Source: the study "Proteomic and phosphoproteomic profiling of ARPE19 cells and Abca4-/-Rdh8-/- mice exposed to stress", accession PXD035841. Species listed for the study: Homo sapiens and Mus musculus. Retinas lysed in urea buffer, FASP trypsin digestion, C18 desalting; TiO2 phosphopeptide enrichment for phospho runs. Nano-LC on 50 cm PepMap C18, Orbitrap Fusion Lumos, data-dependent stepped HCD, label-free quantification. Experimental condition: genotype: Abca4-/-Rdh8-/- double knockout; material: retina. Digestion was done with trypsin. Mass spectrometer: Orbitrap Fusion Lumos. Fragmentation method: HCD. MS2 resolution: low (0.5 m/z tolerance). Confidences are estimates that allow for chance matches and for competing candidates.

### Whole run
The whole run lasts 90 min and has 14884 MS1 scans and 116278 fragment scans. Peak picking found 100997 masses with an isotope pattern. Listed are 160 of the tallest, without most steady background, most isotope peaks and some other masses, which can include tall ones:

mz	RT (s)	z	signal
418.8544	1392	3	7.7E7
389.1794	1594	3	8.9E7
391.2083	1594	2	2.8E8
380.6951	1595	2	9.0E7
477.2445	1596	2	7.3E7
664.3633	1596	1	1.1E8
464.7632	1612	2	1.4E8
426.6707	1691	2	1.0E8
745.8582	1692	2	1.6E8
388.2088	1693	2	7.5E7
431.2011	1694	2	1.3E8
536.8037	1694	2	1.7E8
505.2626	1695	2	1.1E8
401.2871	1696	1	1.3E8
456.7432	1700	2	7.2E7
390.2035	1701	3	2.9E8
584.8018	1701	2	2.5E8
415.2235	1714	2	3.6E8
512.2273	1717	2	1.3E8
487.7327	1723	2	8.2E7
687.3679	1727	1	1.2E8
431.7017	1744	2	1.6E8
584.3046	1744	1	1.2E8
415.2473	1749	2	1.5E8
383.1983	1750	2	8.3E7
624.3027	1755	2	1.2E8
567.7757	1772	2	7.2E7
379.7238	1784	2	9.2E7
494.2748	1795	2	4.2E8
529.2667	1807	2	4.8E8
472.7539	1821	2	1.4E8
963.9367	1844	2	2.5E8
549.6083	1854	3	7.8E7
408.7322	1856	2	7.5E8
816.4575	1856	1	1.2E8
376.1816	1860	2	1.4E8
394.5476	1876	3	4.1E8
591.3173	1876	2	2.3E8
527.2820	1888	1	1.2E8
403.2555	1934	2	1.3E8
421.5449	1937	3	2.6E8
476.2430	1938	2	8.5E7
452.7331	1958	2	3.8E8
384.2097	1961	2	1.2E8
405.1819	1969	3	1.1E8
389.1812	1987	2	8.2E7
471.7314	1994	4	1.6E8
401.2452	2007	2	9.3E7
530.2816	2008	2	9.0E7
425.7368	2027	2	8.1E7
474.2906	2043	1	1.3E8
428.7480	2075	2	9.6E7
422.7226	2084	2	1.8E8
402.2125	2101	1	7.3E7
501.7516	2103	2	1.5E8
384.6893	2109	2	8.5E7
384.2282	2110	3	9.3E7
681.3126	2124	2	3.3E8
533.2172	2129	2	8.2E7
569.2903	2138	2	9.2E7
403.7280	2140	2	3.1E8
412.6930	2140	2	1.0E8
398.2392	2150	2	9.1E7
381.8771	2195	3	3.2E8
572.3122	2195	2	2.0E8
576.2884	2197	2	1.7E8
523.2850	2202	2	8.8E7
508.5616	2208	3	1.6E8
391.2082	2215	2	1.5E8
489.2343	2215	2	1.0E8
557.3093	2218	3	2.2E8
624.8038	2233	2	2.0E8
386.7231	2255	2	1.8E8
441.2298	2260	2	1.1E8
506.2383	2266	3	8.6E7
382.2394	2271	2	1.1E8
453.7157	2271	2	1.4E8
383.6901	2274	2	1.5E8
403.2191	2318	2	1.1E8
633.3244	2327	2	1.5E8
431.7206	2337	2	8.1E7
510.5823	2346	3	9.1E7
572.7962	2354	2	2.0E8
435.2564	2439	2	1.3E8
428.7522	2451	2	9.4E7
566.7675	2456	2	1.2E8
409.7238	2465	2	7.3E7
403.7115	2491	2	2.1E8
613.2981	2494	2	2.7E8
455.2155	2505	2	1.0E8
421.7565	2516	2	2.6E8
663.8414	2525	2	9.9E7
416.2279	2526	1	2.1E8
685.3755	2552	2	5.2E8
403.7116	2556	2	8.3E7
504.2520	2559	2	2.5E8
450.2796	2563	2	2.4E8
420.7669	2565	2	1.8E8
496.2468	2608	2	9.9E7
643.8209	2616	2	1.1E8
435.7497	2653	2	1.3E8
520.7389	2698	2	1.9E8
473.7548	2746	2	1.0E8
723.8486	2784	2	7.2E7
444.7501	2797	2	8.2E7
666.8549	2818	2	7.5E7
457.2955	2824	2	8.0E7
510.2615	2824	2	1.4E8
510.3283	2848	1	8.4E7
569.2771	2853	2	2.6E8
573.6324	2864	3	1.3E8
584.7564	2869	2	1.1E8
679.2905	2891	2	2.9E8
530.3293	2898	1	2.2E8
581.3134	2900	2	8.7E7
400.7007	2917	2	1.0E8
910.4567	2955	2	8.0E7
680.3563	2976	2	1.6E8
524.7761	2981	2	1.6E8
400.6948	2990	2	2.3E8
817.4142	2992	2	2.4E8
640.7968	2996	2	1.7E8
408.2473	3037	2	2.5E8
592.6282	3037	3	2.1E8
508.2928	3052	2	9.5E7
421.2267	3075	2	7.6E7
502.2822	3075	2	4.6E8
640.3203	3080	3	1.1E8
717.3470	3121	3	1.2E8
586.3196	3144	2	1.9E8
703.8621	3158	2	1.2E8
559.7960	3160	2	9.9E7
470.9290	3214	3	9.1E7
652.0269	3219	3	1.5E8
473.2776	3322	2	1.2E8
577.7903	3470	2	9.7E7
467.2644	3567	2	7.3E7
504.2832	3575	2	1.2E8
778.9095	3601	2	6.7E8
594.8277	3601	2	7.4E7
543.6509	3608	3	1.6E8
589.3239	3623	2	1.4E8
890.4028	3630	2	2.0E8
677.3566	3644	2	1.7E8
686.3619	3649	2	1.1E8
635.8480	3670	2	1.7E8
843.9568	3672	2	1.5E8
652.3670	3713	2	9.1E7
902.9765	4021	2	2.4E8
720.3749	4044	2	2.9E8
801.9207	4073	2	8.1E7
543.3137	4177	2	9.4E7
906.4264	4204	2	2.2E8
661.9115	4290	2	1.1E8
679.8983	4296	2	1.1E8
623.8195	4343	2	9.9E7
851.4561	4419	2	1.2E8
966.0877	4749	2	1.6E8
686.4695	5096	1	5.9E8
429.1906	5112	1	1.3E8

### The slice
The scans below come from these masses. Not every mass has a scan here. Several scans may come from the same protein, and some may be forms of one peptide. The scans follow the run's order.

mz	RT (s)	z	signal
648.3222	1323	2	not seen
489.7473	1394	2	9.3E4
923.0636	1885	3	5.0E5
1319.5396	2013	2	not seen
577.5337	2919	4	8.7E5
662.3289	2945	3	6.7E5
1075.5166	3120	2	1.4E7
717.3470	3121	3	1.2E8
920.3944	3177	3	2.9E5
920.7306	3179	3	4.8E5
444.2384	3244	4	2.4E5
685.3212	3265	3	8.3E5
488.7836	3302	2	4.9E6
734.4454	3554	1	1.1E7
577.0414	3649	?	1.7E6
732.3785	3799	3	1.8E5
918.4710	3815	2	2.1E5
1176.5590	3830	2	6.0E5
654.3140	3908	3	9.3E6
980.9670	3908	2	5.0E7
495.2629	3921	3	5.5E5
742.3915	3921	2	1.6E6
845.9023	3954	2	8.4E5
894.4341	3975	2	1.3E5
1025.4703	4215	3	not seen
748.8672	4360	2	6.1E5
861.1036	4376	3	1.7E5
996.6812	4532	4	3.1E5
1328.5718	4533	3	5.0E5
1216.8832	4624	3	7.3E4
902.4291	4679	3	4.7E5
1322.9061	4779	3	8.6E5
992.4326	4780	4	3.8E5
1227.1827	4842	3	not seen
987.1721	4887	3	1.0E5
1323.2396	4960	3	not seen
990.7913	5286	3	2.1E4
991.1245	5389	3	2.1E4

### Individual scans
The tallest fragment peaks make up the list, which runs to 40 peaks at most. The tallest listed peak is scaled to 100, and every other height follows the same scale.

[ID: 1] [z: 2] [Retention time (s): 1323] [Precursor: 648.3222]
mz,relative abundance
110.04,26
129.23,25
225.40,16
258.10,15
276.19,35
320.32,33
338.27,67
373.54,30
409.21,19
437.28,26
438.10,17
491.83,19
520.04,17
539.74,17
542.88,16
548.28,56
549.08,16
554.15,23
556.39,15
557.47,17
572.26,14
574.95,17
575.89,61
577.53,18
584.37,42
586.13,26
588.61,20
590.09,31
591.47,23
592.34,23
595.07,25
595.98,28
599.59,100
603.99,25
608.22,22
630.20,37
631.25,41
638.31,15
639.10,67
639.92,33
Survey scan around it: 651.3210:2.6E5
Peak annotations:
m/z 586.13: y5
m/z 548.28: y10++
m/z 338.27: b3 +LSH
m/z 437.28: b4 +V
m/z 595.07: b6 +TG
m/z 258.10: y2-NH3
m/z 409.21: a4
m/z 639.10: p-H2O++
m/z 110.04: imm H
Proposed peptides:
* LSHVTGDSSHQK, almost certain

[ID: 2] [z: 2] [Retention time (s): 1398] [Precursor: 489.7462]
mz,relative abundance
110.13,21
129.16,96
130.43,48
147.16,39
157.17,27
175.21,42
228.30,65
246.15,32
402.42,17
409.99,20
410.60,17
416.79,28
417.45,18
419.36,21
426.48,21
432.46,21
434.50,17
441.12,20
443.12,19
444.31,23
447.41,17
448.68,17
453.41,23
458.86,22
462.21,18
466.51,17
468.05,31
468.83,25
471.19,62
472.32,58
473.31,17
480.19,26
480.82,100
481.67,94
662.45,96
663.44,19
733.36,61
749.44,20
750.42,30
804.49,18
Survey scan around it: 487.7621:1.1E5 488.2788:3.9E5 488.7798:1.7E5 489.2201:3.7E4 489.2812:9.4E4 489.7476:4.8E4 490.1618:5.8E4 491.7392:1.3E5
Peak annotations:
m/z 662.45: y7
m/z 804.49: y9 +AA
m/z 175.21: b2 +SS
m/z 129.16: y1-H2O
m/z 157.17: b2-H2O
m/z 443.12: b6-H2O
m/z 147.16: y1 or a2
m/z 228.30: y2-H2O or b3-H2O
m/z 246.15: y2 or b3
m/z 733.36: y8 or b9
m/z 480.82: p-H2O++
m/z 663.44: y7 13C
Proposed peptides:
* SSAAGSSNAVK, almost certain

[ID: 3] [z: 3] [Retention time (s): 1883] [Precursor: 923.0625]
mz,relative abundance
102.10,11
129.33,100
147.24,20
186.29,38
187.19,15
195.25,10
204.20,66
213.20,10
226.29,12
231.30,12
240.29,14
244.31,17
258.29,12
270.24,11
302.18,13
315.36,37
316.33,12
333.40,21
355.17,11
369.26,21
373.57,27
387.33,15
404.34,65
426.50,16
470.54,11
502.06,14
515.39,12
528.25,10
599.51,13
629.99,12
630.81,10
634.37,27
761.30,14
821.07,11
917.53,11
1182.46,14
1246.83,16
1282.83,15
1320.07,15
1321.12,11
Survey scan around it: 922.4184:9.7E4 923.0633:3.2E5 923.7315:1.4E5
Peak annotations:
m/z 147.24: y1 +K
m/z 204.20: y2 +G
m/z 333.40: y3 +E
m/z 404.34: y4 +A
m/z 634.37: y6 +TE
m/z 761.30: y14++
m/z 244.31: b2 +KD
m/z 917.53: b8
m/z 1246.83: b11 +EAE
m/z 1182.46: b21++
m/z 129.33: y1-H2O
m/z 186.29: y2-H2O
m/z 387.33: y4-NH3
m/z 226.29: b2-H2O
m/z 355.17: b3-H2O
m/z 315.36: y3-H2O or b5++
Proposed peptides:
* KDEQEGETEAEGKEEQEGETEAEGK at M+1, about even
* KDEQEGETEAEGKEEQ[+0.9840]EGETEAEGK, less likely
* KDEQ[+0.9840]EGETEAEGKEEQEGETEAEGK, less likely

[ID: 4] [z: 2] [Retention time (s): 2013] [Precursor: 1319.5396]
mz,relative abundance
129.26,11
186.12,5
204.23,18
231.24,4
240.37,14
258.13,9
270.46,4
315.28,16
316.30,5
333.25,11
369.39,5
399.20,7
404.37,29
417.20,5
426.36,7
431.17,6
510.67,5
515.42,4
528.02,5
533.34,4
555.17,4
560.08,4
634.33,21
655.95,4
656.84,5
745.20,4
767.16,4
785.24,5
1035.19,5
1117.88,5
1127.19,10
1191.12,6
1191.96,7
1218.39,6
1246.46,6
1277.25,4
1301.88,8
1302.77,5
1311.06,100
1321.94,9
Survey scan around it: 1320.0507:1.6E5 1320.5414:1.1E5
Peak annotations:
m/z 204.23: y2 +GK
m/z 333.25: y3 +E
m/z 404.37: y4 +A
m/z 533.34: y5 +E
m/z 634.33: y6 +T
m/z 1191.12: y22++
m/z 258.13: b2 +EQ
m/z 129.26: y1-H2O
m/z 186.12: y2-H2O
m/z 315.28: y3-H2O
m/z 515.42: y5-H2O
m/z 426.36: b4-H2O
m/z 555.17: b5-H2O
m/z 785.24: b7-H2O
Proposed peptides:
* EQEGETEAEGKEDEQEGETEAEGK, highly likely

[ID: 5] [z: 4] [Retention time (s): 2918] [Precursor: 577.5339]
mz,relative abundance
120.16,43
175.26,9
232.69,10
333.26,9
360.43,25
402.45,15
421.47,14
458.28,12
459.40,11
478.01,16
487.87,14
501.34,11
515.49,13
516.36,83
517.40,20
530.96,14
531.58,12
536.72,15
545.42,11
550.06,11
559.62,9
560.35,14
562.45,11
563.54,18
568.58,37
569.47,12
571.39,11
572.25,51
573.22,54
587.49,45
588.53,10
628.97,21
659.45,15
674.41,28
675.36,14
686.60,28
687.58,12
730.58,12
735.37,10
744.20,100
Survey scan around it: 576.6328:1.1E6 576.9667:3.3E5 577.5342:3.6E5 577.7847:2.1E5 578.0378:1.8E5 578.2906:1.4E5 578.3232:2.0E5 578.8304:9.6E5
Peak annotations:
m/z 175.26: y1 +R
m/z 360.43: y3 +AN
m/z 516.36: y5 +GV
m/z 587.49: y6 +A
m/z 674.41: y7 +S
m/z 421.47: b7++
m/z 515.49: b9++ +TS
m/z 572.25: b10++ +N
m/z 628.97: b11++ +I
m/z 686.60: b12++ +N[+0.9840]
m/z 458.28: b12+++
m/z 744.20: b13++ +D
m/z 563.54: b10-H2O++
m/z 573.22: p-H2O++++
m/z 120.16: imm F
m/z 517.40: y5 13C
m/z 588.53: y6 13C
m/z 675.36: y7 13C
Proposed peptides:
* RLTGFHETSNIN[+0.9840]DFSAGVANR, more likely than not
* RLTGFHETSN[+0.9840]INDFSAGVANR, less likely
Same sequence; the site is what is uncertain.

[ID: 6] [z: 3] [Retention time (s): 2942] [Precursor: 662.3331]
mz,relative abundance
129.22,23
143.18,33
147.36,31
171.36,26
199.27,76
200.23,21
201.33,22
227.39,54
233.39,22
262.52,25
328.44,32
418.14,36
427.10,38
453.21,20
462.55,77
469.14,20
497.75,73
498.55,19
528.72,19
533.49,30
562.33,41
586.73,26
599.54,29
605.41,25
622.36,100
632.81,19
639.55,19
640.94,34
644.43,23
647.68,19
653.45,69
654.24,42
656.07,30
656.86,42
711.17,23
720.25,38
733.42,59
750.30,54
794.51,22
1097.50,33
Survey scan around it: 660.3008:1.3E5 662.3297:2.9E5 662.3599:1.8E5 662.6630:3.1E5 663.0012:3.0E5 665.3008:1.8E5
Peak annotations: no assignments
Proposed peptides: unassigned

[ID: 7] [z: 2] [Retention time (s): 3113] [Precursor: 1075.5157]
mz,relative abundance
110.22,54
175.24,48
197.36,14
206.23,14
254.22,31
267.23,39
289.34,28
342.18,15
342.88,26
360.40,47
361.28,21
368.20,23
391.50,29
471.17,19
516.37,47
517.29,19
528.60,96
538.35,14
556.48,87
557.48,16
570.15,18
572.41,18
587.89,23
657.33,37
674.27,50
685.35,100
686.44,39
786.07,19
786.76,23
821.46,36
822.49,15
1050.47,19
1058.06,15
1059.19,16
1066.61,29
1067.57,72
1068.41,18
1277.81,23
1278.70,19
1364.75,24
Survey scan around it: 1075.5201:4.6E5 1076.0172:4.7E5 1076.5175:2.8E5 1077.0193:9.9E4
Peak annotations:
m/z 175.24: y1 +R
m/z 289.34: y2 +N
m/z 360.40: y3 +A
m/z 516.37: y5 +GV
m/z 674.27: y7 +SA
m/z 821.46: y8 +F
m/z 1050.47: y10 +ND
m/z 1277.81: y12 +NI
m/z 1364.75: y13 +S
m/z 556.48: b5
m/z 685.35: b6 +E
m/z 786.76: b7 +T
m/z 342.18: y3-H2O
m/z 197.36: b2-H2O
m/z 254.22: b3-H2O
m/z 538.35: b5-H2O
m/z 391.50: a4
m/z 1066.61: p-H2O++
m/z 110.22: imm H
m/z 517.29: y5 13C
m/z 557.48: b5 13C
m/z 686.44: b6 13C
m/z 822.49: y8 13C
m/z 1278.70: y12 13C
Proposed peptides:
* LTGFHETSNINDFSAGVANR, almost certain

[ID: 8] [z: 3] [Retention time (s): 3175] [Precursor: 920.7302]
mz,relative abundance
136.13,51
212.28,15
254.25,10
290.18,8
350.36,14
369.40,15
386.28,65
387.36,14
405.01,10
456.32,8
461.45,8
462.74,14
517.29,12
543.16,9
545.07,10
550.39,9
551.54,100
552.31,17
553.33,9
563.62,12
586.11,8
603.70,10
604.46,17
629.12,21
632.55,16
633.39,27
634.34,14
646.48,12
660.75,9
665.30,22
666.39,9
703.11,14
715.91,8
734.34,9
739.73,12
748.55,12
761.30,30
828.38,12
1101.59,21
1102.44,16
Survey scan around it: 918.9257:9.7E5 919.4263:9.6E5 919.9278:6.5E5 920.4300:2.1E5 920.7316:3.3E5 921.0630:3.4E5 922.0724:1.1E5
Peak annotations:
m/z 386.28: y3 +PNR
m/z 517.29: y4 +M
m/z 646.48: y5 +E
m/z 761.30: y6 +D
m/z 1101.59: y9 +PNE
m/z 551.54: y9++
m/z 350.36: b3 +IVH
m/z 550.39: b5 +SL
m/z 665.30: b6 +D
m/z 828.38: b7 +Y
m/z 603.70: b10++ +YNT
m/z 748.55: b12++ +C[+57.0215]E
m/z 136.13: imm Y
m/z 387.36: y3 13C
m/z 666.39: b6 13C
m/z 1102.44: y9 13C
Proposed peptides:
* IVHSLDYYNTC[+57.0215]EYPNEDEMPNR at M+1, more likely than not
* IVHSLDYYNTC[+57.0215]EYPN[+0.9840]EDEMPNR, less likely
Deamidation and a 13C precursor both add about 1 Da.

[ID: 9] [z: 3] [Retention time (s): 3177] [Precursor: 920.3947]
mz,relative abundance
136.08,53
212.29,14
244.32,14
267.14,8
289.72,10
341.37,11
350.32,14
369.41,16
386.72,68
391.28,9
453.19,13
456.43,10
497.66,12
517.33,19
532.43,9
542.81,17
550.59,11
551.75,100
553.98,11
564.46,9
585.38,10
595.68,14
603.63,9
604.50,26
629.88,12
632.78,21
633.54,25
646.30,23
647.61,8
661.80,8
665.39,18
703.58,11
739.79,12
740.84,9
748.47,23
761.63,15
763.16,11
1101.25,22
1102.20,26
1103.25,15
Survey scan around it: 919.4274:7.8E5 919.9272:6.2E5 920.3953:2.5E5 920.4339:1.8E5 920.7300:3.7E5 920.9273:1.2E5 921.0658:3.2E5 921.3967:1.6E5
Peak annotations:
m/z 517.33: y4
m/z 646.30: y5 +E
m/z 632.78: y10++
m/z 350.32: b3 +IVH
m/z 665.39: b6 +SLD
m/z 748.47: b12++
m/z 532.43: b5-H2O
m/z 647.61: b6-H2O
m/z 136.08: imm Y
Proposed peptides:
* IVHSLDYYNTC[+57.0215]EYPNEDEMPNR, highly likely

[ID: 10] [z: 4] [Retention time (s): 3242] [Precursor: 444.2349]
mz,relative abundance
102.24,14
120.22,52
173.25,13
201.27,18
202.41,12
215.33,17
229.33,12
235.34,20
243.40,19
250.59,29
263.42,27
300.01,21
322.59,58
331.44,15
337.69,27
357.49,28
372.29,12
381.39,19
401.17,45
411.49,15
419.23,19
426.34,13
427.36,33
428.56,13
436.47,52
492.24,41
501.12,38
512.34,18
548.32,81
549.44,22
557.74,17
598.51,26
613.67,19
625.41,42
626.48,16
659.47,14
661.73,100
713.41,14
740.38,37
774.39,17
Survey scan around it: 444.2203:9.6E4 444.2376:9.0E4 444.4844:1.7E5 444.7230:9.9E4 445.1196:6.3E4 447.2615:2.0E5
Peak annotations:
m/z 774.39: y6
m/z 322.59: b7++
m/z 501.12: b11++
m/z 331.44: y5++ or y2
m/z 713.41: b15-H2O++ or a8
Proposed peptides:
* NSGSAARPSTAIGLC[+57.0215]RR, more likely than not

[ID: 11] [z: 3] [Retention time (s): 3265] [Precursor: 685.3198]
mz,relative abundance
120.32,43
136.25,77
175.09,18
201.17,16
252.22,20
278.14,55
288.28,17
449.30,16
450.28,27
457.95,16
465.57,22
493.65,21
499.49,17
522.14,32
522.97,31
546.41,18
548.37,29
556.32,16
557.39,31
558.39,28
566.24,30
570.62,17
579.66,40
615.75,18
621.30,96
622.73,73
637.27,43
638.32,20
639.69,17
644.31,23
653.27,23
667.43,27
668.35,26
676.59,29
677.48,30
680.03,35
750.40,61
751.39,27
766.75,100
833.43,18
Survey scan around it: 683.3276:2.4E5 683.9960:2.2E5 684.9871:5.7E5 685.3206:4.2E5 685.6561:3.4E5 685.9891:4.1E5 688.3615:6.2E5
Peak annotations:
m/z 175.09: y1 +R
m/z 288.28: y2 +L
m/z 621.30: y5 +GM[+15.9949]E
m/z 750.40: y6 +E
m/z 644.31: y10++
m/z 252.22: b2 +NH
m/z 566.24: b5 +QSV
m/z 637.27: b6 +A
m/z 465.57: b8++ +EY
m/z 522.14: b9++ +N
m/z 449.30: y7++ or b4-H2O
m/z 136.25: imm Y
m/z 638.32: b6 13C
m/z 751.39: y6 13C
Proposed peptides:
* NHQSVAEYNIFEGM[+15.9949]ELR at M+1, highly likely

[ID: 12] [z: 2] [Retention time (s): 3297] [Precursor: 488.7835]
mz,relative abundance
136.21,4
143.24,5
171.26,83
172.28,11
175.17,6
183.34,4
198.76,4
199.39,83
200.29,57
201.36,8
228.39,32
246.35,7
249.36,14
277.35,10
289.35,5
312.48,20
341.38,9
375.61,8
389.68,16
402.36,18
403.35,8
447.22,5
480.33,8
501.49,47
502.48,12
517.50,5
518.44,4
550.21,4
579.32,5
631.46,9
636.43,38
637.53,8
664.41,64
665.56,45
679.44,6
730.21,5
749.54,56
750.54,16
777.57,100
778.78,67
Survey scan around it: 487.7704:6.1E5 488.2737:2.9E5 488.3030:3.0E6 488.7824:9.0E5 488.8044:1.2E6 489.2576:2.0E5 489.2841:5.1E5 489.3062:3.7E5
Peak annotations: no assignments
Proposed peptides: not identified

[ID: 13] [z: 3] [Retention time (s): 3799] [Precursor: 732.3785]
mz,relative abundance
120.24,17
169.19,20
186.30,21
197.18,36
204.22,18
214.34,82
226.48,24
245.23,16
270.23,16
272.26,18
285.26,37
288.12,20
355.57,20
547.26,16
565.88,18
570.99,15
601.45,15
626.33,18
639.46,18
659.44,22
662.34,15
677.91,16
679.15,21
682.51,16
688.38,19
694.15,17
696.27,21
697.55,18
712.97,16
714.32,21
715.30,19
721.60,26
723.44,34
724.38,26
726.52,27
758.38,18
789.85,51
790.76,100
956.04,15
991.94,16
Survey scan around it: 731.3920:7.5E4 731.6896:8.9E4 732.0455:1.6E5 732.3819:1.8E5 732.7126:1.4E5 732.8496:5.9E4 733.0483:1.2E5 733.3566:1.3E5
Peak annotations: no assignments
Proposed peptides: none found

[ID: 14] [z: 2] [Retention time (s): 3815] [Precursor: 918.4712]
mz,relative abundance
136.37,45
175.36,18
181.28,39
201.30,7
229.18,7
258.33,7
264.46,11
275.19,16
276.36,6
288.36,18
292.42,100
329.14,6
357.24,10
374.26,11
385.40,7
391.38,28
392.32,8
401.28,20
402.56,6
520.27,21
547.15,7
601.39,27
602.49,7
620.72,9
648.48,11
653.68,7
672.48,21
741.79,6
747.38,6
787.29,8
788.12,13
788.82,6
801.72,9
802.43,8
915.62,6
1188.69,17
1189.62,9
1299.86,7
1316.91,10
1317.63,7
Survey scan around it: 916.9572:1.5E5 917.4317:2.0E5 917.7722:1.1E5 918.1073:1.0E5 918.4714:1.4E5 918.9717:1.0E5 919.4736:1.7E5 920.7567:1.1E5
Peak annotations:
m/z 175.36: y1 +R
m/z 288.36: y2 +I
m/z 601.39: y5 +SII
m/z 672.48: y6 +A
m/z 801.72: y7 +E
m/z 915.62: y8 +N
m/z 1188.69: y10 +C[+57.0215]I
m/z 1316.91: y11 +Q
m/z 292.42: b2 +YQ
m/z 391.38: b3 +V
m/z 520.27: b4 +E
m/z 648.48: b5 +Q
m/z 1299.86: y11-NH3
m/z 275.19: b2-NH3
m/z 374.26: b3-NH3
m/z 264.46: a2
m/z 401.28: y3 or y7++
m/z 392.32: b3 13C
m/z 602.49: y5 13C
m/z 1189.62: y10 13C
Proposed peptides:
* YQVEQC[+57.0215]INEASIIIR, almost certain

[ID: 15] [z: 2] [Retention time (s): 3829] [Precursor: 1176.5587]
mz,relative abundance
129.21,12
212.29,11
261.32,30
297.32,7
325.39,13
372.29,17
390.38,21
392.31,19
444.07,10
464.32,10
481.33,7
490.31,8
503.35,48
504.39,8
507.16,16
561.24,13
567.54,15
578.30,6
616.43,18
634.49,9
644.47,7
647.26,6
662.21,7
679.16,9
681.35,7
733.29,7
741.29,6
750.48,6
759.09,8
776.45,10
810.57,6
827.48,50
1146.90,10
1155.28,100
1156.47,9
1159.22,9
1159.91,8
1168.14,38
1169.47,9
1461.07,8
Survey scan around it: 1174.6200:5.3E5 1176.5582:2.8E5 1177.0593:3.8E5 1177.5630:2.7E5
Peak annotations:
m/z 261.32: y2 +NK
m/z 390.38: y3 +E
m/z 503.35: y4 +L
m/z 616.43: y5 +I
m/z 827.48: y7 +PN
m/z 1159.91: y11
m/z 392.31: b3 +YGK[+43.0058]
m/z 507.16: b4 +D
m/z 578.30: b5 +A
m/z 679.16: b6 +T
m/z 129.21: y1-H2O
m/z 372.29: y3-H2O
m/z 810.57: y7-NH3
m/z 490.31: b4-NH3
m/z 561.24: b5-NH3
m/z 662.21: b6-NH3
m/z 776.45: b7-NH3
m/z 504.39: y4 13C
Proposed peptides:
* YGK[+43.0058]DATNVGDEGGFAPNILENK, highly likely

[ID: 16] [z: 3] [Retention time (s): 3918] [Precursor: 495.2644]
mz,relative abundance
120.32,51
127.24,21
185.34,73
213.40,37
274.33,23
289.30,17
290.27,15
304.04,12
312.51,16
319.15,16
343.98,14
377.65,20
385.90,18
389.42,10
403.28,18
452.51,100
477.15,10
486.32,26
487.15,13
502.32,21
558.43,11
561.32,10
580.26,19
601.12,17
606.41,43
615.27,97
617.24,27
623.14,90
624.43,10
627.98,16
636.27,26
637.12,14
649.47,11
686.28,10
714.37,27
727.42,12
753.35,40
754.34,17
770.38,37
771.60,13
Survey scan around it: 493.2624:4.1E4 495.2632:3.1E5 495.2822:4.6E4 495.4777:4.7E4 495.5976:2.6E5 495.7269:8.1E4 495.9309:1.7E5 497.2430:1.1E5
Peak annotations:
m/z 289.30: y2 +NR
m/z 452.51: y3 +Y
m/z 623.14: y4 +K[+43.0058]
m/z 770.38: y5 +F
m/z 385.90: y5++
m/z 580.26: y8++ +C[+57.0215]EV
m/z 636.27: y9++ +L
m/z 213.40: b2 +LV
m/z 486.32: b4 +LC[+57.0215]
m/z 615.27: b5 +E
m/z 714.37: b6 +V
m/z 185.34: a2
m/z 120.32: imm F
Proposed peptides:
* LVLC[+57.0215]EVFK[+43.0058]YNR, highly likely

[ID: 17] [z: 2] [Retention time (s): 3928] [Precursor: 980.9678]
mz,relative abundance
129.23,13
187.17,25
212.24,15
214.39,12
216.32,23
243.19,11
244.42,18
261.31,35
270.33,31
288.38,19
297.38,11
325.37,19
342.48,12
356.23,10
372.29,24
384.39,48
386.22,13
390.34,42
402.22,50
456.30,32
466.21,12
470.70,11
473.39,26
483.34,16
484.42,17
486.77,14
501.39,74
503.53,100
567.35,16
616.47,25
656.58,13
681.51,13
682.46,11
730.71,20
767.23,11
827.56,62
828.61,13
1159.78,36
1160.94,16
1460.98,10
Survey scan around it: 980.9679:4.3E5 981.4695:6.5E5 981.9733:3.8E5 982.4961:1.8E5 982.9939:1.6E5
Relative to scan 15, the neutral mass is about 391.18 Da lighter. Recurring here: that scan's y2, y3, y4, y5, y7 and y11. Shifted by that mass: scan 15's b5 to 187.17 (b2 here), b6 to 288.38 (b3 here).
Peak annotations:
m/z 261.31: y2 +NK
m/z 390.34: y3 +E
m/z 503.53: y4 +L
m/z 616.47: y5 +I
m/z 827.56: y7 +PN
m/z 1159.78: y11
m/z 1460.98: y14 +GDE
m/z 187.17: b2 +DA
m/z 288.38: b3 +T
m/z 402.22: b4 +N
m/z 501.39: b5 +V
m/z 129.23: y1-H2O
m/z 243.19: y2-H2O
m/z 372.29: y3-H2O
m/z 270.33: b3-H2O
m/z 384.39: b4-H2O
m/z 483.34: b5-H2O
m/z 484.42: b5-NH3
m/z 473.39: a5
m/z 730.71: y6 or y14++
m/z 828.61: y7 13C
m/z 1160.94: y11 13C
Proposed peptides:
* DATNVGDEGGFAPNILENK, almost certain

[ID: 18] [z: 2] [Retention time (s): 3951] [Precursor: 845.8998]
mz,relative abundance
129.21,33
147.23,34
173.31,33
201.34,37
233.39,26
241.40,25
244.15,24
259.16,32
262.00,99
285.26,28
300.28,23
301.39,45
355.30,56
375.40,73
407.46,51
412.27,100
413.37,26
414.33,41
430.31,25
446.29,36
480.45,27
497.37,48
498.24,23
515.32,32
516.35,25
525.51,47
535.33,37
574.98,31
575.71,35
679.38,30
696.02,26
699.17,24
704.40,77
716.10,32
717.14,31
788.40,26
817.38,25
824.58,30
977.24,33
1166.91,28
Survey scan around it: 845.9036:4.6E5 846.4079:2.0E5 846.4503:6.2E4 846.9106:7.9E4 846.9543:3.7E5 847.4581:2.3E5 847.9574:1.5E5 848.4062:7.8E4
Peak annotations:
m/z 147.23: y1 +K
m/z 262.00: y2 +D
m/z 375.40: y3 +I
m/z 446.29: y4 +A
m/z 704.40: y6 +EE
m/z 817.38: y7 +I
m/z 977.24: y8 +C[+57.0215]
m/z 574.98: y9++ +K[+43.0058]
m/z 259.16: b2 +EE
m/z 430.31: b4 +NG
m/z 129.21: y1-H2O
m/z 244.15: y2-H2O
m/z 480.45: y8-H2O++
m/z 355.30: b3-H2O
m/z 412.27: b4-H2O
m/z 515.32: a5
m/z 413.37: b4-H2O 13C
Proposed peptides:
* EENGLK[+43.0058]C[+57.0215]IEEAIDK, highly likely

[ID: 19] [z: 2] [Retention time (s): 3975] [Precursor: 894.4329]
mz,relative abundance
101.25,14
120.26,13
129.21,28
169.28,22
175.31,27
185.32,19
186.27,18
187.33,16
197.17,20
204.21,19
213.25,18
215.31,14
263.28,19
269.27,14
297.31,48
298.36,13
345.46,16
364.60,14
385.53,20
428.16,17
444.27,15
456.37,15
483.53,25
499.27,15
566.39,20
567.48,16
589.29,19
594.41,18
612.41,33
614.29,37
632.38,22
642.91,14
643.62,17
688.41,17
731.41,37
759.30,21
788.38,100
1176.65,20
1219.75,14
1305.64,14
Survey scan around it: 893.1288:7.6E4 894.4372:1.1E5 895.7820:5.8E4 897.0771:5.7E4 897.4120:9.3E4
Peak annotations:
m/z 175.31: y1 +R
m/z 345.46: y3 +GI
m/z 731.41: y6 +PC[+57.0215]E
m/z 788.38: y7 +G
m/z 1176.65: y10 +FQI
m/z 589.29: y10++
m/z 1305.64: y11 +E
m/z 169.28: b2 +PA
m/z 297.31: b3 +Q
m/z 483.53: b4 +W
m/z 612.41: b5 +E
m/z 759.30: b6 +F
m/z 456.37: y4-H2O
m/z 594.41: b5-H2O
m/z 269.27: a3
m/z 120.26: imm F
Proposed peptides:
* PAQWEFQIGPC[+57.0215]EGIR, almost certain

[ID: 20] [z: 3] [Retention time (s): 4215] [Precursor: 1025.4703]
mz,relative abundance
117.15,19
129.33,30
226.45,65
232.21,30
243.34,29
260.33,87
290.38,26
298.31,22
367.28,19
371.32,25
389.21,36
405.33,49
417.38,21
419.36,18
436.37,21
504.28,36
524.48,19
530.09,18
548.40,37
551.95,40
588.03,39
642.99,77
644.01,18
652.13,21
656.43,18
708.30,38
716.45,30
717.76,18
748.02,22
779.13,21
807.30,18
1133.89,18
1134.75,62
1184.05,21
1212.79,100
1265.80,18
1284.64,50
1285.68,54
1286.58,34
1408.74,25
Peak annotations:
m/z 371.32: y3 +HTN
m/z 588.03: y5 +GC[+57.0215]
m/z 716.45: y7 +GA
m/z 1285.68: y12
m/z 1134.75: y21++
m/z 1184.05: y22++ +V
m/z 1212.79: y23++ +G
m/z 260.33: b2 +VC[+57.0215]
m/z 389.21: b3 +E
m/z 504.28: b4 +D
m/z 708.30: b6 +FG
m/z 807.30: b7 +V
m/z 232.21: a2
m/z 1286.58: y12 13C
Proposed peptides:
* VC[+57.0215]EDFGVIATFDPKPIPGNWDGAGC[+57.0215]HTN, highly likely

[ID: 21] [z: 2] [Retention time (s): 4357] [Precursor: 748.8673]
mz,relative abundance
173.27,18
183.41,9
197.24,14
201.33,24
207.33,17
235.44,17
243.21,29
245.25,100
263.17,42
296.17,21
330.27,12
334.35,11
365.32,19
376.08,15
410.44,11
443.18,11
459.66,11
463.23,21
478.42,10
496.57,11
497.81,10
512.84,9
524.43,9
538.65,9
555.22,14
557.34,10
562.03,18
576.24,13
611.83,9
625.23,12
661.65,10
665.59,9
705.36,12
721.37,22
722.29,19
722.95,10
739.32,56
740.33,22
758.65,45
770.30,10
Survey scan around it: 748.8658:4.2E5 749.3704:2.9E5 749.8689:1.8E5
Peak annotations:
m/z 263.17: y2 +ED
m/z 376.08: y3 +I
m/z 463.23: y4 +S
m/z 758.65: y7 +PVV
m/z 334.35: b3 +SFV
m/z 576.24: b5 +QN
m/z 739.32: b6 +Y
m/z 721.37: b6-H2O
m/z 740.33: b6 13C
Proposed peptides:
* SFVQNYPVVSIED, almost certain

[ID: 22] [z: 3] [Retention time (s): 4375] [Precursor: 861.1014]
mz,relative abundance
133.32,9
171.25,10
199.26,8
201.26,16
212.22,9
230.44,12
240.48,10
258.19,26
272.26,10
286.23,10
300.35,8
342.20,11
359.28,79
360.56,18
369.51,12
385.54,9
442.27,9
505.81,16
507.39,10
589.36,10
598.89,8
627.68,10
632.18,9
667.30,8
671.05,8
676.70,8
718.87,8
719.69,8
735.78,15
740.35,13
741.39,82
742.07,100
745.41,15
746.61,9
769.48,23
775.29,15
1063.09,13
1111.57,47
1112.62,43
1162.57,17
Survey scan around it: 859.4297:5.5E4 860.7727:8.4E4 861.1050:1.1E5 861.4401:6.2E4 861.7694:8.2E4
Peak annotations:
m/z 272.26: y2 +PR
m/z 385.54: y3 +L
m/z 442.27: y4 +G
m/z 589.36: y5 +F
m/z 745.41: y7 +GV
m/z 505.81: y9++ +HQ
m/z 676.70: y13++
m/z 1063.09: y20++
m/z 1111.57: y21++ +P
m/z 741.39: y21+++
m/z 1162.57: y22++ +T
m/z 775.29: y22+++
m/z 258.19: b2 +C[+57.0215]P
m/z 359.28: b3 +T
Proposed peptides:
* C[+57.0215]PTPPMMTLISVGGQHQGVFGLPR at M+1, highly likely

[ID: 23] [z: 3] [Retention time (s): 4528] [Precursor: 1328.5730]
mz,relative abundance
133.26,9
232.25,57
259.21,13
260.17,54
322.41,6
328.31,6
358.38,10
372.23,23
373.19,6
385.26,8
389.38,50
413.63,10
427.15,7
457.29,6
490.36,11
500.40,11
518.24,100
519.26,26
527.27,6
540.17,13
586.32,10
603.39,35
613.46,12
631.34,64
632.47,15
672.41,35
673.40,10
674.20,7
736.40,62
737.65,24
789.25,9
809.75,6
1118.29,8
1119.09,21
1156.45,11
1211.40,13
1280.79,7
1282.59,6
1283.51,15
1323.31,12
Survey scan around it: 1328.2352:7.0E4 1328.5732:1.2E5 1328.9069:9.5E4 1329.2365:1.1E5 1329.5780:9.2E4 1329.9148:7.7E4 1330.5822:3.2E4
Peak annotations:
m/z 322.41: y2 +FR
m/z 540.17: y4 +AM[+15.9949]
m/z 736.40: y6 +PV
m/z 1280.79: y10
m/z 1282.59: y23++
m/z 1118.29: y29+++
m/z 260.17: b2 +C[+57.0215]V
m/z 389.38: b3 +E
m/z 518.24: b4 +E
m/z 631.34: b5 +L
m/z 232.25: a2
m/z 519.26: b4 13C
m/z 632.47: b5 13C
Proposed peptides:
* C[+57.0215]VEELPEWNFDGSSTFQSEGSNSDMYLHPVAM[+15.9949]FR at M+1, more likely than not

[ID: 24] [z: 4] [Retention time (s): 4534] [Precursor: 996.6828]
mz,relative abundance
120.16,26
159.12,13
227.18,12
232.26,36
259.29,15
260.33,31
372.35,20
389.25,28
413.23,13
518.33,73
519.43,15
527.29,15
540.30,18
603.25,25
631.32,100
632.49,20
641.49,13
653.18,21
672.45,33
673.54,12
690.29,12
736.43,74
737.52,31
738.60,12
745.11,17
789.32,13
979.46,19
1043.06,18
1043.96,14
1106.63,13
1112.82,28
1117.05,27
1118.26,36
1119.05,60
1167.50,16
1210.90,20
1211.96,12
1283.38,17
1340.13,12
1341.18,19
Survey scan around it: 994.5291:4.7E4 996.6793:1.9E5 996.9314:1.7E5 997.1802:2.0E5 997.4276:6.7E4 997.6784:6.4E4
Peak annotations:
m/z 540.30: y4
m/z 736.43: y6 +PV
m/z 979.46: y17++
m/z 1117.05: y19++ +FQ
m/z 745.11: y19+++
m/z 1167.50: y20++ +T
m/z 1210.90: y21++ +S
m/z 1283.38: y23++ +GS
m/z 260.33: b2 +C[+57.0215]V
m/z 389.25: b3 +E
m/z 518.33: b4 +E
m/z 631.32: b5 +L
m/z 232.26: a2
m/z 603.25: a5
m/z 120.16: imm F
m/z 159.12: imm W
m/z 519.43: b4 13C
m/z 632.49: b5 13C
m/z 737.52: y6 13C
Proposed peptides:
* C[+57.0215]VEELPEWNFDGSSTFQSEGSN[+0.9840]SDMYLHPVAM[+15.9949]FR, about even
* C[+57.0215]VEELPEWNFDGSSTFQSEGSNSDMYLHPVAM[+15.9949]FR at M+1, less likely
Deamidation and a 13C precursor both add about 1 Da.

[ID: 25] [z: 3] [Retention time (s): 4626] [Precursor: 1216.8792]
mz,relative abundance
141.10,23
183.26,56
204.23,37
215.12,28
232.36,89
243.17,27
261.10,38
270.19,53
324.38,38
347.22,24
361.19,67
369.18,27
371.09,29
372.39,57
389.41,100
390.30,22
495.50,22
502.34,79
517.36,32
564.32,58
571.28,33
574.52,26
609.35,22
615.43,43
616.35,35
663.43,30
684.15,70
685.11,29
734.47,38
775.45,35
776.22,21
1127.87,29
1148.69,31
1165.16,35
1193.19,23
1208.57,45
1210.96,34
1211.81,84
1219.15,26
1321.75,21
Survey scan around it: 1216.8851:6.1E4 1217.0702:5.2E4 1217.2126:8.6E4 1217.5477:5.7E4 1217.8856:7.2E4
Peak annotations:
m/z 261.10: y2 +NK
m/z 389.41: y3 +Q
m/z 502.34: y4 +I
m/z 615.43: y5 +L
m/z 775.45: y6 +C[+57.0215]
m/z 1148.69: y9 +LME
m/z 1208.57: y21++
m/z 361.19: b3 +AC[+57.0215]E
m/z 571.28: b5 +PI
m/z 1165.16: b20++
m/z 243.17: y2-H2O
m/z 215.12: b2-NH3
m/z 204.23: a2
m/z 1210.96: p-H2O+++
m/z 390.30: y3 13C
Proposed peptides:
* AC[+57.0215]EPIIQNFC[+57.0215]HDVADN[+0.9840]QIDSGDLMEC[+57.0215]LIQNK, less likely
* AC[+57.0215]EPIIQNFC[+57.0215]HDVADNQ[+0.9840]IDSGDLMEC[+57.0215]LIQNK, less likely
* AC[+57.0215]EPIIQNFC[+57.0215]HDVADNQIDSGDLMEC[+57.0215]LIQNK at M+1, less likely

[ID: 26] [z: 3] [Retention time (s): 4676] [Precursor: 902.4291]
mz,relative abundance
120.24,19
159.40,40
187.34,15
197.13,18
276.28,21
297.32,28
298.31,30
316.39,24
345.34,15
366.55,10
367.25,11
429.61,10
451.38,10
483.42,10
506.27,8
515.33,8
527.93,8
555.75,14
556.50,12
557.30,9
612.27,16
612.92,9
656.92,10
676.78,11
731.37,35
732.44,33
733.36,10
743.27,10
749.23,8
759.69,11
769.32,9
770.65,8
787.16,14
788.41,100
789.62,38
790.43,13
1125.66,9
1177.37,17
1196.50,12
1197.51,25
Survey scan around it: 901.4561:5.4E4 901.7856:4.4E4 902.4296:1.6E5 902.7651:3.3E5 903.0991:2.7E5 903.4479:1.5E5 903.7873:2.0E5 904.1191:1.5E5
Compared with scan 19, the neutral mass is about 917.41 Da heavier. Shared peaks include scan 19's y3, y6 and y7.
Peak annotations:
m/z 345.34: y3 +GIR
m/z 731.37: y6 +PC[+57.0215]E
m/z 788.41: y7 +G
m/z 451.38: y8++ +I
m/z 515.33: y9++ +Q
m/z 506.27: y9-H2O++
m/z 197.13: b2-H2O
m/z 769.32: b8-H2O
m/z 1196.50: b12-H2O
m/z 187.34: b4++ or a2
m/z 120.24: imm F
m/z 159.40: imm W
Proposed peptides:
* ITGTN[+0.9840]AEVMPAQWEFQIGPC[+57.0215]EGIR, about even
* ITGTNAEVMPAQWEFQ[+0.9840]IGPC[+57.0215]EGIR, less likely
* ITGTNAEVMPAQ[+0.9840]WEFQIGPC[+57.0215]EGIR, less likely
Same sequence; the site is what is uncertain.

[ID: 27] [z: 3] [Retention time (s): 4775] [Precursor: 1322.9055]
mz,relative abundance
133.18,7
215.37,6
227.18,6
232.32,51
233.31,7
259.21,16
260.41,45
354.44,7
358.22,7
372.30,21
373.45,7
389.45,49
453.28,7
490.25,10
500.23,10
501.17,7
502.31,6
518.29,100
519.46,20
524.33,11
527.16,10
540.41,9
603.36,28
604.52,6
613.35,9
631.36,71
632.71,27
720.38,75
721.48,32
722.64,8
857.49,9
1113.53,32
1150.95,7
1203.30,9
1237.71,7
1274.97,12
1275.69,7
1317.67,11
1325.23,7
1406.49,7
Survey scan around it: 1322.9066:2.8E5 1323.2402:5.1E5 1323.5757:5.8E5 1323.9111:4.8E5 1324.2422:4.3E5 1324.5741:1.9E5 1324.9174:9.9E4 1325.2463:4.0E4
Peak annotations:
m/z 453.28: y3 +MFR
m/z 227.18: y3++
m/z 524.33: y4 +A
m/z 720.38: y6 +PV
m/z 632.71: y10++
m/z 1274.97: y23++
m/z 518.29: b4
m/z 631.36: b5 +L
m/z 500.23: b4-H2O
m/z 613.35: b5-H2O
m/z 133.18: a1
m/z 232.32: a2
m/z 490.25: a4
m/z 603.36: a5
m/z 857.49: y7 or b7
m/z 519.46: b4 13C
m/z 721.48: y6 13C
Proposed peptides:
* C[+57.0215]VEELPEWNFDGSSTFQSEGSNSDMYLHPVAMFR, highly likely

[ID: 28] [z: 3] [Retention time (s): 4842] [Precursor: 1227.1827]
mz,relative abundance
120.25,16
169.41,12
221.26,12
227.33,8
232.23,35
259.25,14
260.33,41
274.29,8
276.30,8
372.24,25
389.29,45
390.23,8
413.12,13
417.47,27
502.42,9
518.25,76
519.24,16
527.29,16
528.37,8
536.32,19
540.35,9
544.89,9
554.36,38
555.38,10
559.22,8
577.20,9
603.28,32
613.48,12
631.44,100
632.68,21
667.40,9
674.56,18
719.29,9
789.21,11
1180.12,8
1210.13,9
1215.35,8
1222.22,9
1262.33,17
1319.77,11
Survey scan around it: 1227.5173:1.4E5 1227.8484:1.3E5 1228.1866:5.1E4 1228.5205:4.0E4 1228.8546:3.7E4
Peak annotations:
m/z 221.26: y2 +AM
m/z 417.47: y4 +PV
m/z 554.36: y5 +H
m/z 667.40: y6 +L
m/z 1262.33: y23++
m/z 260.33: b2 +C[+57.0215]V
m/z 389.29: b3 +E
m/z 518.25: b4 +E
m/z 631.44: b5 +L
m/z 536.32: y5-H2O
m/z 613.48: b5-H2O
m/z 232.23: a2
m/z 120.25: imm F
m/z 390.23: b3 13C
m/z 519.24: b4 13C
m/z 555.38: y5 13C
Proposed peptides:
* C[+57.0215]VEELPEWNFDGSSTFQSEGSNSDM[+15.9949]YLHPVAM, highly likely

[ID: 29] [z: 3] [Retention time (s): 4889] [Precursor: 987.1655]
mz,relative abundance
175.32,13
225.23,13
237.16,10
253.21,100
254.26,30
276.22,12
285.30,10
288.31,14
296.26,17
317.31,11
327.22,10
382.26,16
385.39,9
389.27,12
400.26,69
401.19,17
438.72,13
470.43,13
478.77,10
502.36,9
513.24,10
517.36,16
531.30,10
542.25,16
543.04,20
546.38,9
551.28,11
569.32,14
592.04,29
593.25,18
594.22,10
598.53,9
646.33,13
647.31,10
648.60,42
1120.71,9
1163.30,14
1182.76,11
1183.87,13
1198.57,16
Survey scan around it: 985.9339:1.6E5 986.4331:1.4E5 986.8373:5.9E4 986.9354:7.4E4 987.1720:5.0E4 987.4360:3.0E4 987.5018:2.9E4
Peak annotations:
m/z 175.32: y3++ +MAK
m/z 1163.30: y11
m/z 327.22: b3 +LGR
m/z 542.25: b11++
m/z 1182.76: b12 +V
m/z 592.04: b12++
m/z 648.60: b13++ +I
Proposed peptides:
* LGRPSLSSEVGVIIC[+57.0215]DISN[+0.9840]PASLDEMAK, about even
* LGRPSLSSEVGVIIC[+57.0215]DISNPASLDEMAK at M+1, less likely
Deamidation and a 13C precursor both add about 1 Da.

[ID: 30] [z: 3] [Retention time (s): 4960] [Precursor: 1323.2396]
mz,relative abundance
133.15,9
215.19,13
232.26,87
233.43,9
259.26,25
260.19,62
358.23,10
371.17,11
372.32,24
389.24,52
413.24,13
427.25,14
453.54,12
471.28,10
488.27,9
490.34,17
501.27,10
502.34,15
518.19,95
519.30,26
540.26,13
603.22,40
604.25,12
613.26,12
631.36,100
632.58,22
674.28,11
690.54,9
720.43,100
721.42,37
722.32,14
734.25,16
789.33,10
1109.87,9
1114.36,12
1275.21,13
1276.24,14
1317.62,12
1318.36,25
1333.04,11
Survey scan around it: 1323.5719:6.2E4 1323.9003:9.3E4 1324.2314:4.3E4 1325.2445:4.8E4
Peak annotations:
m/z 720.43: y6
m/z 690.54: y11++
m/z 1275.21: y23++
m/z 1333.04: y24++ +D
m/z 260.19: b2 +C[+57.0215]V
m/z 389.24: b3 +E
m/z 518.19: b4 +E
m/z 631.36: b5 +L
m/z 371.17: b3-H2O
m/z 501.27: b4-NH3
m/z 613.26: b5-H2O
m/z 133.15: a1
m/z 232.26: a2
m/z 1317.62: p-H2O+++
m/z 519.30: b4 13C
m/z 721.42: y6 13C
Proposed peptides:
* C[+57.0215]VEELPEWNFDGSSTFQSEGSN[+0.9840]SDMYLHPVAMFR, less likely
* C[+57.0215]VEELPEWNFDGSSTFQ[+0.9840]SEGSNSDMYLHPVAMFR, less likely
Same sequence; the site is what is uncertain.

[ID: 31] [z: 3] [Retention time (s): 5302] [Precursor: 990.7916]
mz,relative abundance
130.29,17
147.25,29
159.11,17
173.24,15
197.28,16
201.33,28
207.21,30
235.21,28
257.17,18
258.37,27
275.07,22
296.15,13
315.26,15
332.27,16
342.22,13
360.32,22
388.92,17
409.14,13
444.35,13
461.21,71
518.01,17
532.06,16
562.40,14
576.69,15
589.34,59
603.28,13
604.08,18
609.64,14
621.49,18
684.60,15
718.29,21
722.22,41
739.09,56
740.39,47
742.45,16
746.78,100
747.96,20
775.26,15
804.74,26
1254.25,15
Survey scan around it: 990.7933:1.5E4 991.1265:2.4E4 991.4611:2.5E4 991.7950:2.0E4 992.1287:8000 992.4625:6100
Peak annotations:
m/z 147.25: y1 +K
m/z 275.07: y2 +Q
m/z 461.21: y3 +W
m/z 532.06: y4 +A
m/z 589.34: y5 +G
m/z 775.26: y6 +W
m/z 746.78: y12++
m/z 804.74: y13++ +D
m/z 235.21: b2 +SF
m/z 518.01: b9++
m/z 257.17: y2-H2O
m/z 722.22: b6-NH3
m/z 207.21: a2
m/z 444.35: b4-H2O or y3-NH3
m/z 159.11: imm W
Proposed peptides:
* SFVQNYPVVSIEDPFDQDDWGAWQK, highly likely

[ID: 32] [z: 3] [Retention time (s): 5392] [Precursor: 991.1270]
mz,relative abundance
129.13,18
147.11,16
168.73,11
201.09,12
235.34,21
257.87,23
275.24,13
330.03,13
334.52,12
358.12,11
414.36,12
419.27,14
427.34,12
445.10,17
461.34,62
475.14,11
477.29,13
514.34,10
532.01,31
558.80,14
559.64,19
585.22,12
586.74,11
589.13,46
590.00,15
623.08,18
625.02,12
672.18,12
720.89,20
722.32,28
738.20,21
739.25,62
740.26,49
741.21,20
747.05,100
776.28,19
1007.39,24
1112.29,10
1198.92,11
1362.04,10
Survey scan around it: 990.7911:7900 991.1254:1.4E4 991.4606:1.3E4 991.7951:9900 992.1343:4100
Peak annotations:
m/z 147.11: y1 +K
m/z 275.24: y2 +Q
m/z 461.34: y3 +W
m/z 532.01: y4 +A
m/z 589.13: y5 +G
m/z 625.02: y10++
m/z 747.05: y12++ +PF
m/z 235.34: b2 +SF
m/z 739.25: b6
m/z 129.13: y1-H2O
m/z 514.34: y4-H2O
m/z 722.32: b6-NH3
m/z 590.00: y5 13C
Proposed peptides:
* SFVQNYPVVSIEDPFDQDDWGAWQK at M+1, highly likely

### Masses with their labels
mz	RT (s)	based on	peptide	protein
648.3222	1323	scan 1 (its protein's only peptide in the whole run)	LSHVTGDSSHQK	Cep135 (rests on one peptide)
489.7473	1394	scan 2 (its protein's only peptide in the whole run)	SSAAGSSNAVK	Rabl3 (rests on one peptide)
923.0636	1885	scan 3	KDEQEGETEAEGKEEQEGETEAEGK at M+1 (only a guess)	Slc24a1, if the peptide is right
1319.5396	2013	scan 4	EQEGETEAEGKEDEQEGETEAEGK	Slc24a1
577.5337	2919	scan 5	RLTGFHETSNIN[+0.9840]DFSAGVANR (site uncertain)	Glul
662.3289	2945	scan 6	no label	-
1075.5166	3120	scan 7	LTGFHETSNINDFSAGVANR	Glul
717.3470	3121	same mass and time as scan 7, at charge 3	LTGFHETSNINDFSAGVANR	Glul
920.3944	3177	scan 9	IVHSLDYYNTC[+57.0215]EYPNEDEMPNR	Srrt
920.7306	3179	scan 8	IVHSLDYYNTC[+57.0215]EYPNEDEMPNR at M+1 (uncertain)	Srrt
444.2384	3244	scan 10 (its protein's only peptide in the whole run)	NSGSAARPSTAIGLC[+57.0215]RR (uncertain)	C12orf42, if the peptide is right (rests on one peptide)
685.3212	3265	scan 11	NHQSVAEYNIFEGM[+15.9949]ELR at M+1	Dpysl3
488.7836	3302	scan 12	no label	-
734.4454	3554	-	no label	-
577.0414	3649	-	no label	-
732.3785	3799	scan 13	no label	-
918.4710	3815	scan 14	YQVEQC[+57.0215]INEASIIIR	Strbp
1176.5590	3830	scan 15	YGK[+43.0058]DATNVGDEGGFAPNILENK	Eno1
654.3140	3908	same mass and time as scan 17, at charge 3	DATNVGDEGGFAPNILENK	Eno1
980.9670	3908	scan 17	DATNVGDEGGFAPNILENK	Eno1
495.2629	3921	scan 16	LVLC[+57.0215]EVFK[+43.0058]YNR	Glul
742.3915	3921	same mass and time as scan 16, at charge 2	LVLC[+57.0215]EVFK[+43.0058]YNR	Glul
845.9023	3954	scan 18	EENGLK[+43.0058]C[+57.0215]IEEAIDK	Glul
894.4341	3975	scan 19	PAQWEFQIGPC[+57.0215]EGIR	Glul
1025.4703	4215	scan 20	VC[+57.0215]EDFGVIATFDPKPIPGNWDGAGC[+57.0215]HTN	Glul (or a close relative)
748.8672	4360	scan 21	SFVQNYPVVSIED	Eno1
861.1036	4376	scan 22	C[+57.0215]PTPPMMTLISVGGQHQGVFGLPR at M+1	Ppt1
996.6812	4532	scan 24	C[+57.0215]VEELPEWNFDGSSTFQSEGSN[+0.9840]SDMYLHPVAM[+15.9949]FR (only a guess)	Glul, if the peptide is right
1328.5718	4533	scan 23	C[+57.0215]VEELPEWNFDGSSTFQSEGSNSDMYLHPVAM[+15.9949]FR at M+1 (uncertain)	Glul, if the peptide is right
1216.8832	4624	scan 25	AC[+57.0215]EPIIQNFC[+57.0215]HDVADN[+0.9840]QIDSGDLMEC[+57.0215]LIQNK (only a guess)	Glg1, if the peptide is right
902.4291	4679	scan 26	ITGTN[+0.9840]AEVMPAQWEFQIGPC[+57.0215]EGIR (uncertain)	Glul, if the peptide is right
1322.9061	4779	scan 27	C[+57.0215]VEELPEWNFDGSSTFQSEGSNSDMYLHPVAMFR	Glul
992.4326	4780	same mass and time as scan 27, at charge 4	C[+57.0215]VEELPEWNFDGSSTFQSEGSNSDMYLHPVAMFR	Glul
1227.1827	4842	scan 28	C[+57.0215]VEELPEWNFDGSSTFQSEGSNSDM[+15.9949]YLHPVAM	Glul
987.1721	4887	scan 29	LGRPSLSSEVGVIIC[+57.0215]DISN[+0.9840]PASLDEMAK (only a guess)	Sccpdh, if the peptide is right
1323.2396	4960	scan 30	C[+57.0215]VEELPEWNFDGSSTFQSEGSN[+0.9840]SDMYLHPVAMFR (only a guess)	Glul, if the peptide is right
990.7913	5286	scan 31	SFVQNYPVVSIEDPFDQDDWGAWQK	Eno1
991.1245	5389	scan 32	SFVQNYPVVSIEDPFDQDDWGAWQK at M+1	Eno1

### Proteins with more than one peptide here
- Scans 5, 7, 16, 18, 19, 20, 27 and 28: 8 peptides of Glutamine synthetase (Glul, P15105). These scans cover residues 53-86, 96-106, 199-213, 228-255, 263-276 and 299-319 of its 373 residues. 1 of the peptides could also come from a close relative. Scans 23, 24, 26 and 30 may belong here too.
- Scans 15, 17, 21, 31 and 32: 4 peptides of Alpha-enolase (Eno1, P17182). These scans cover residues 200-221 and 282-306 of its 434 residues.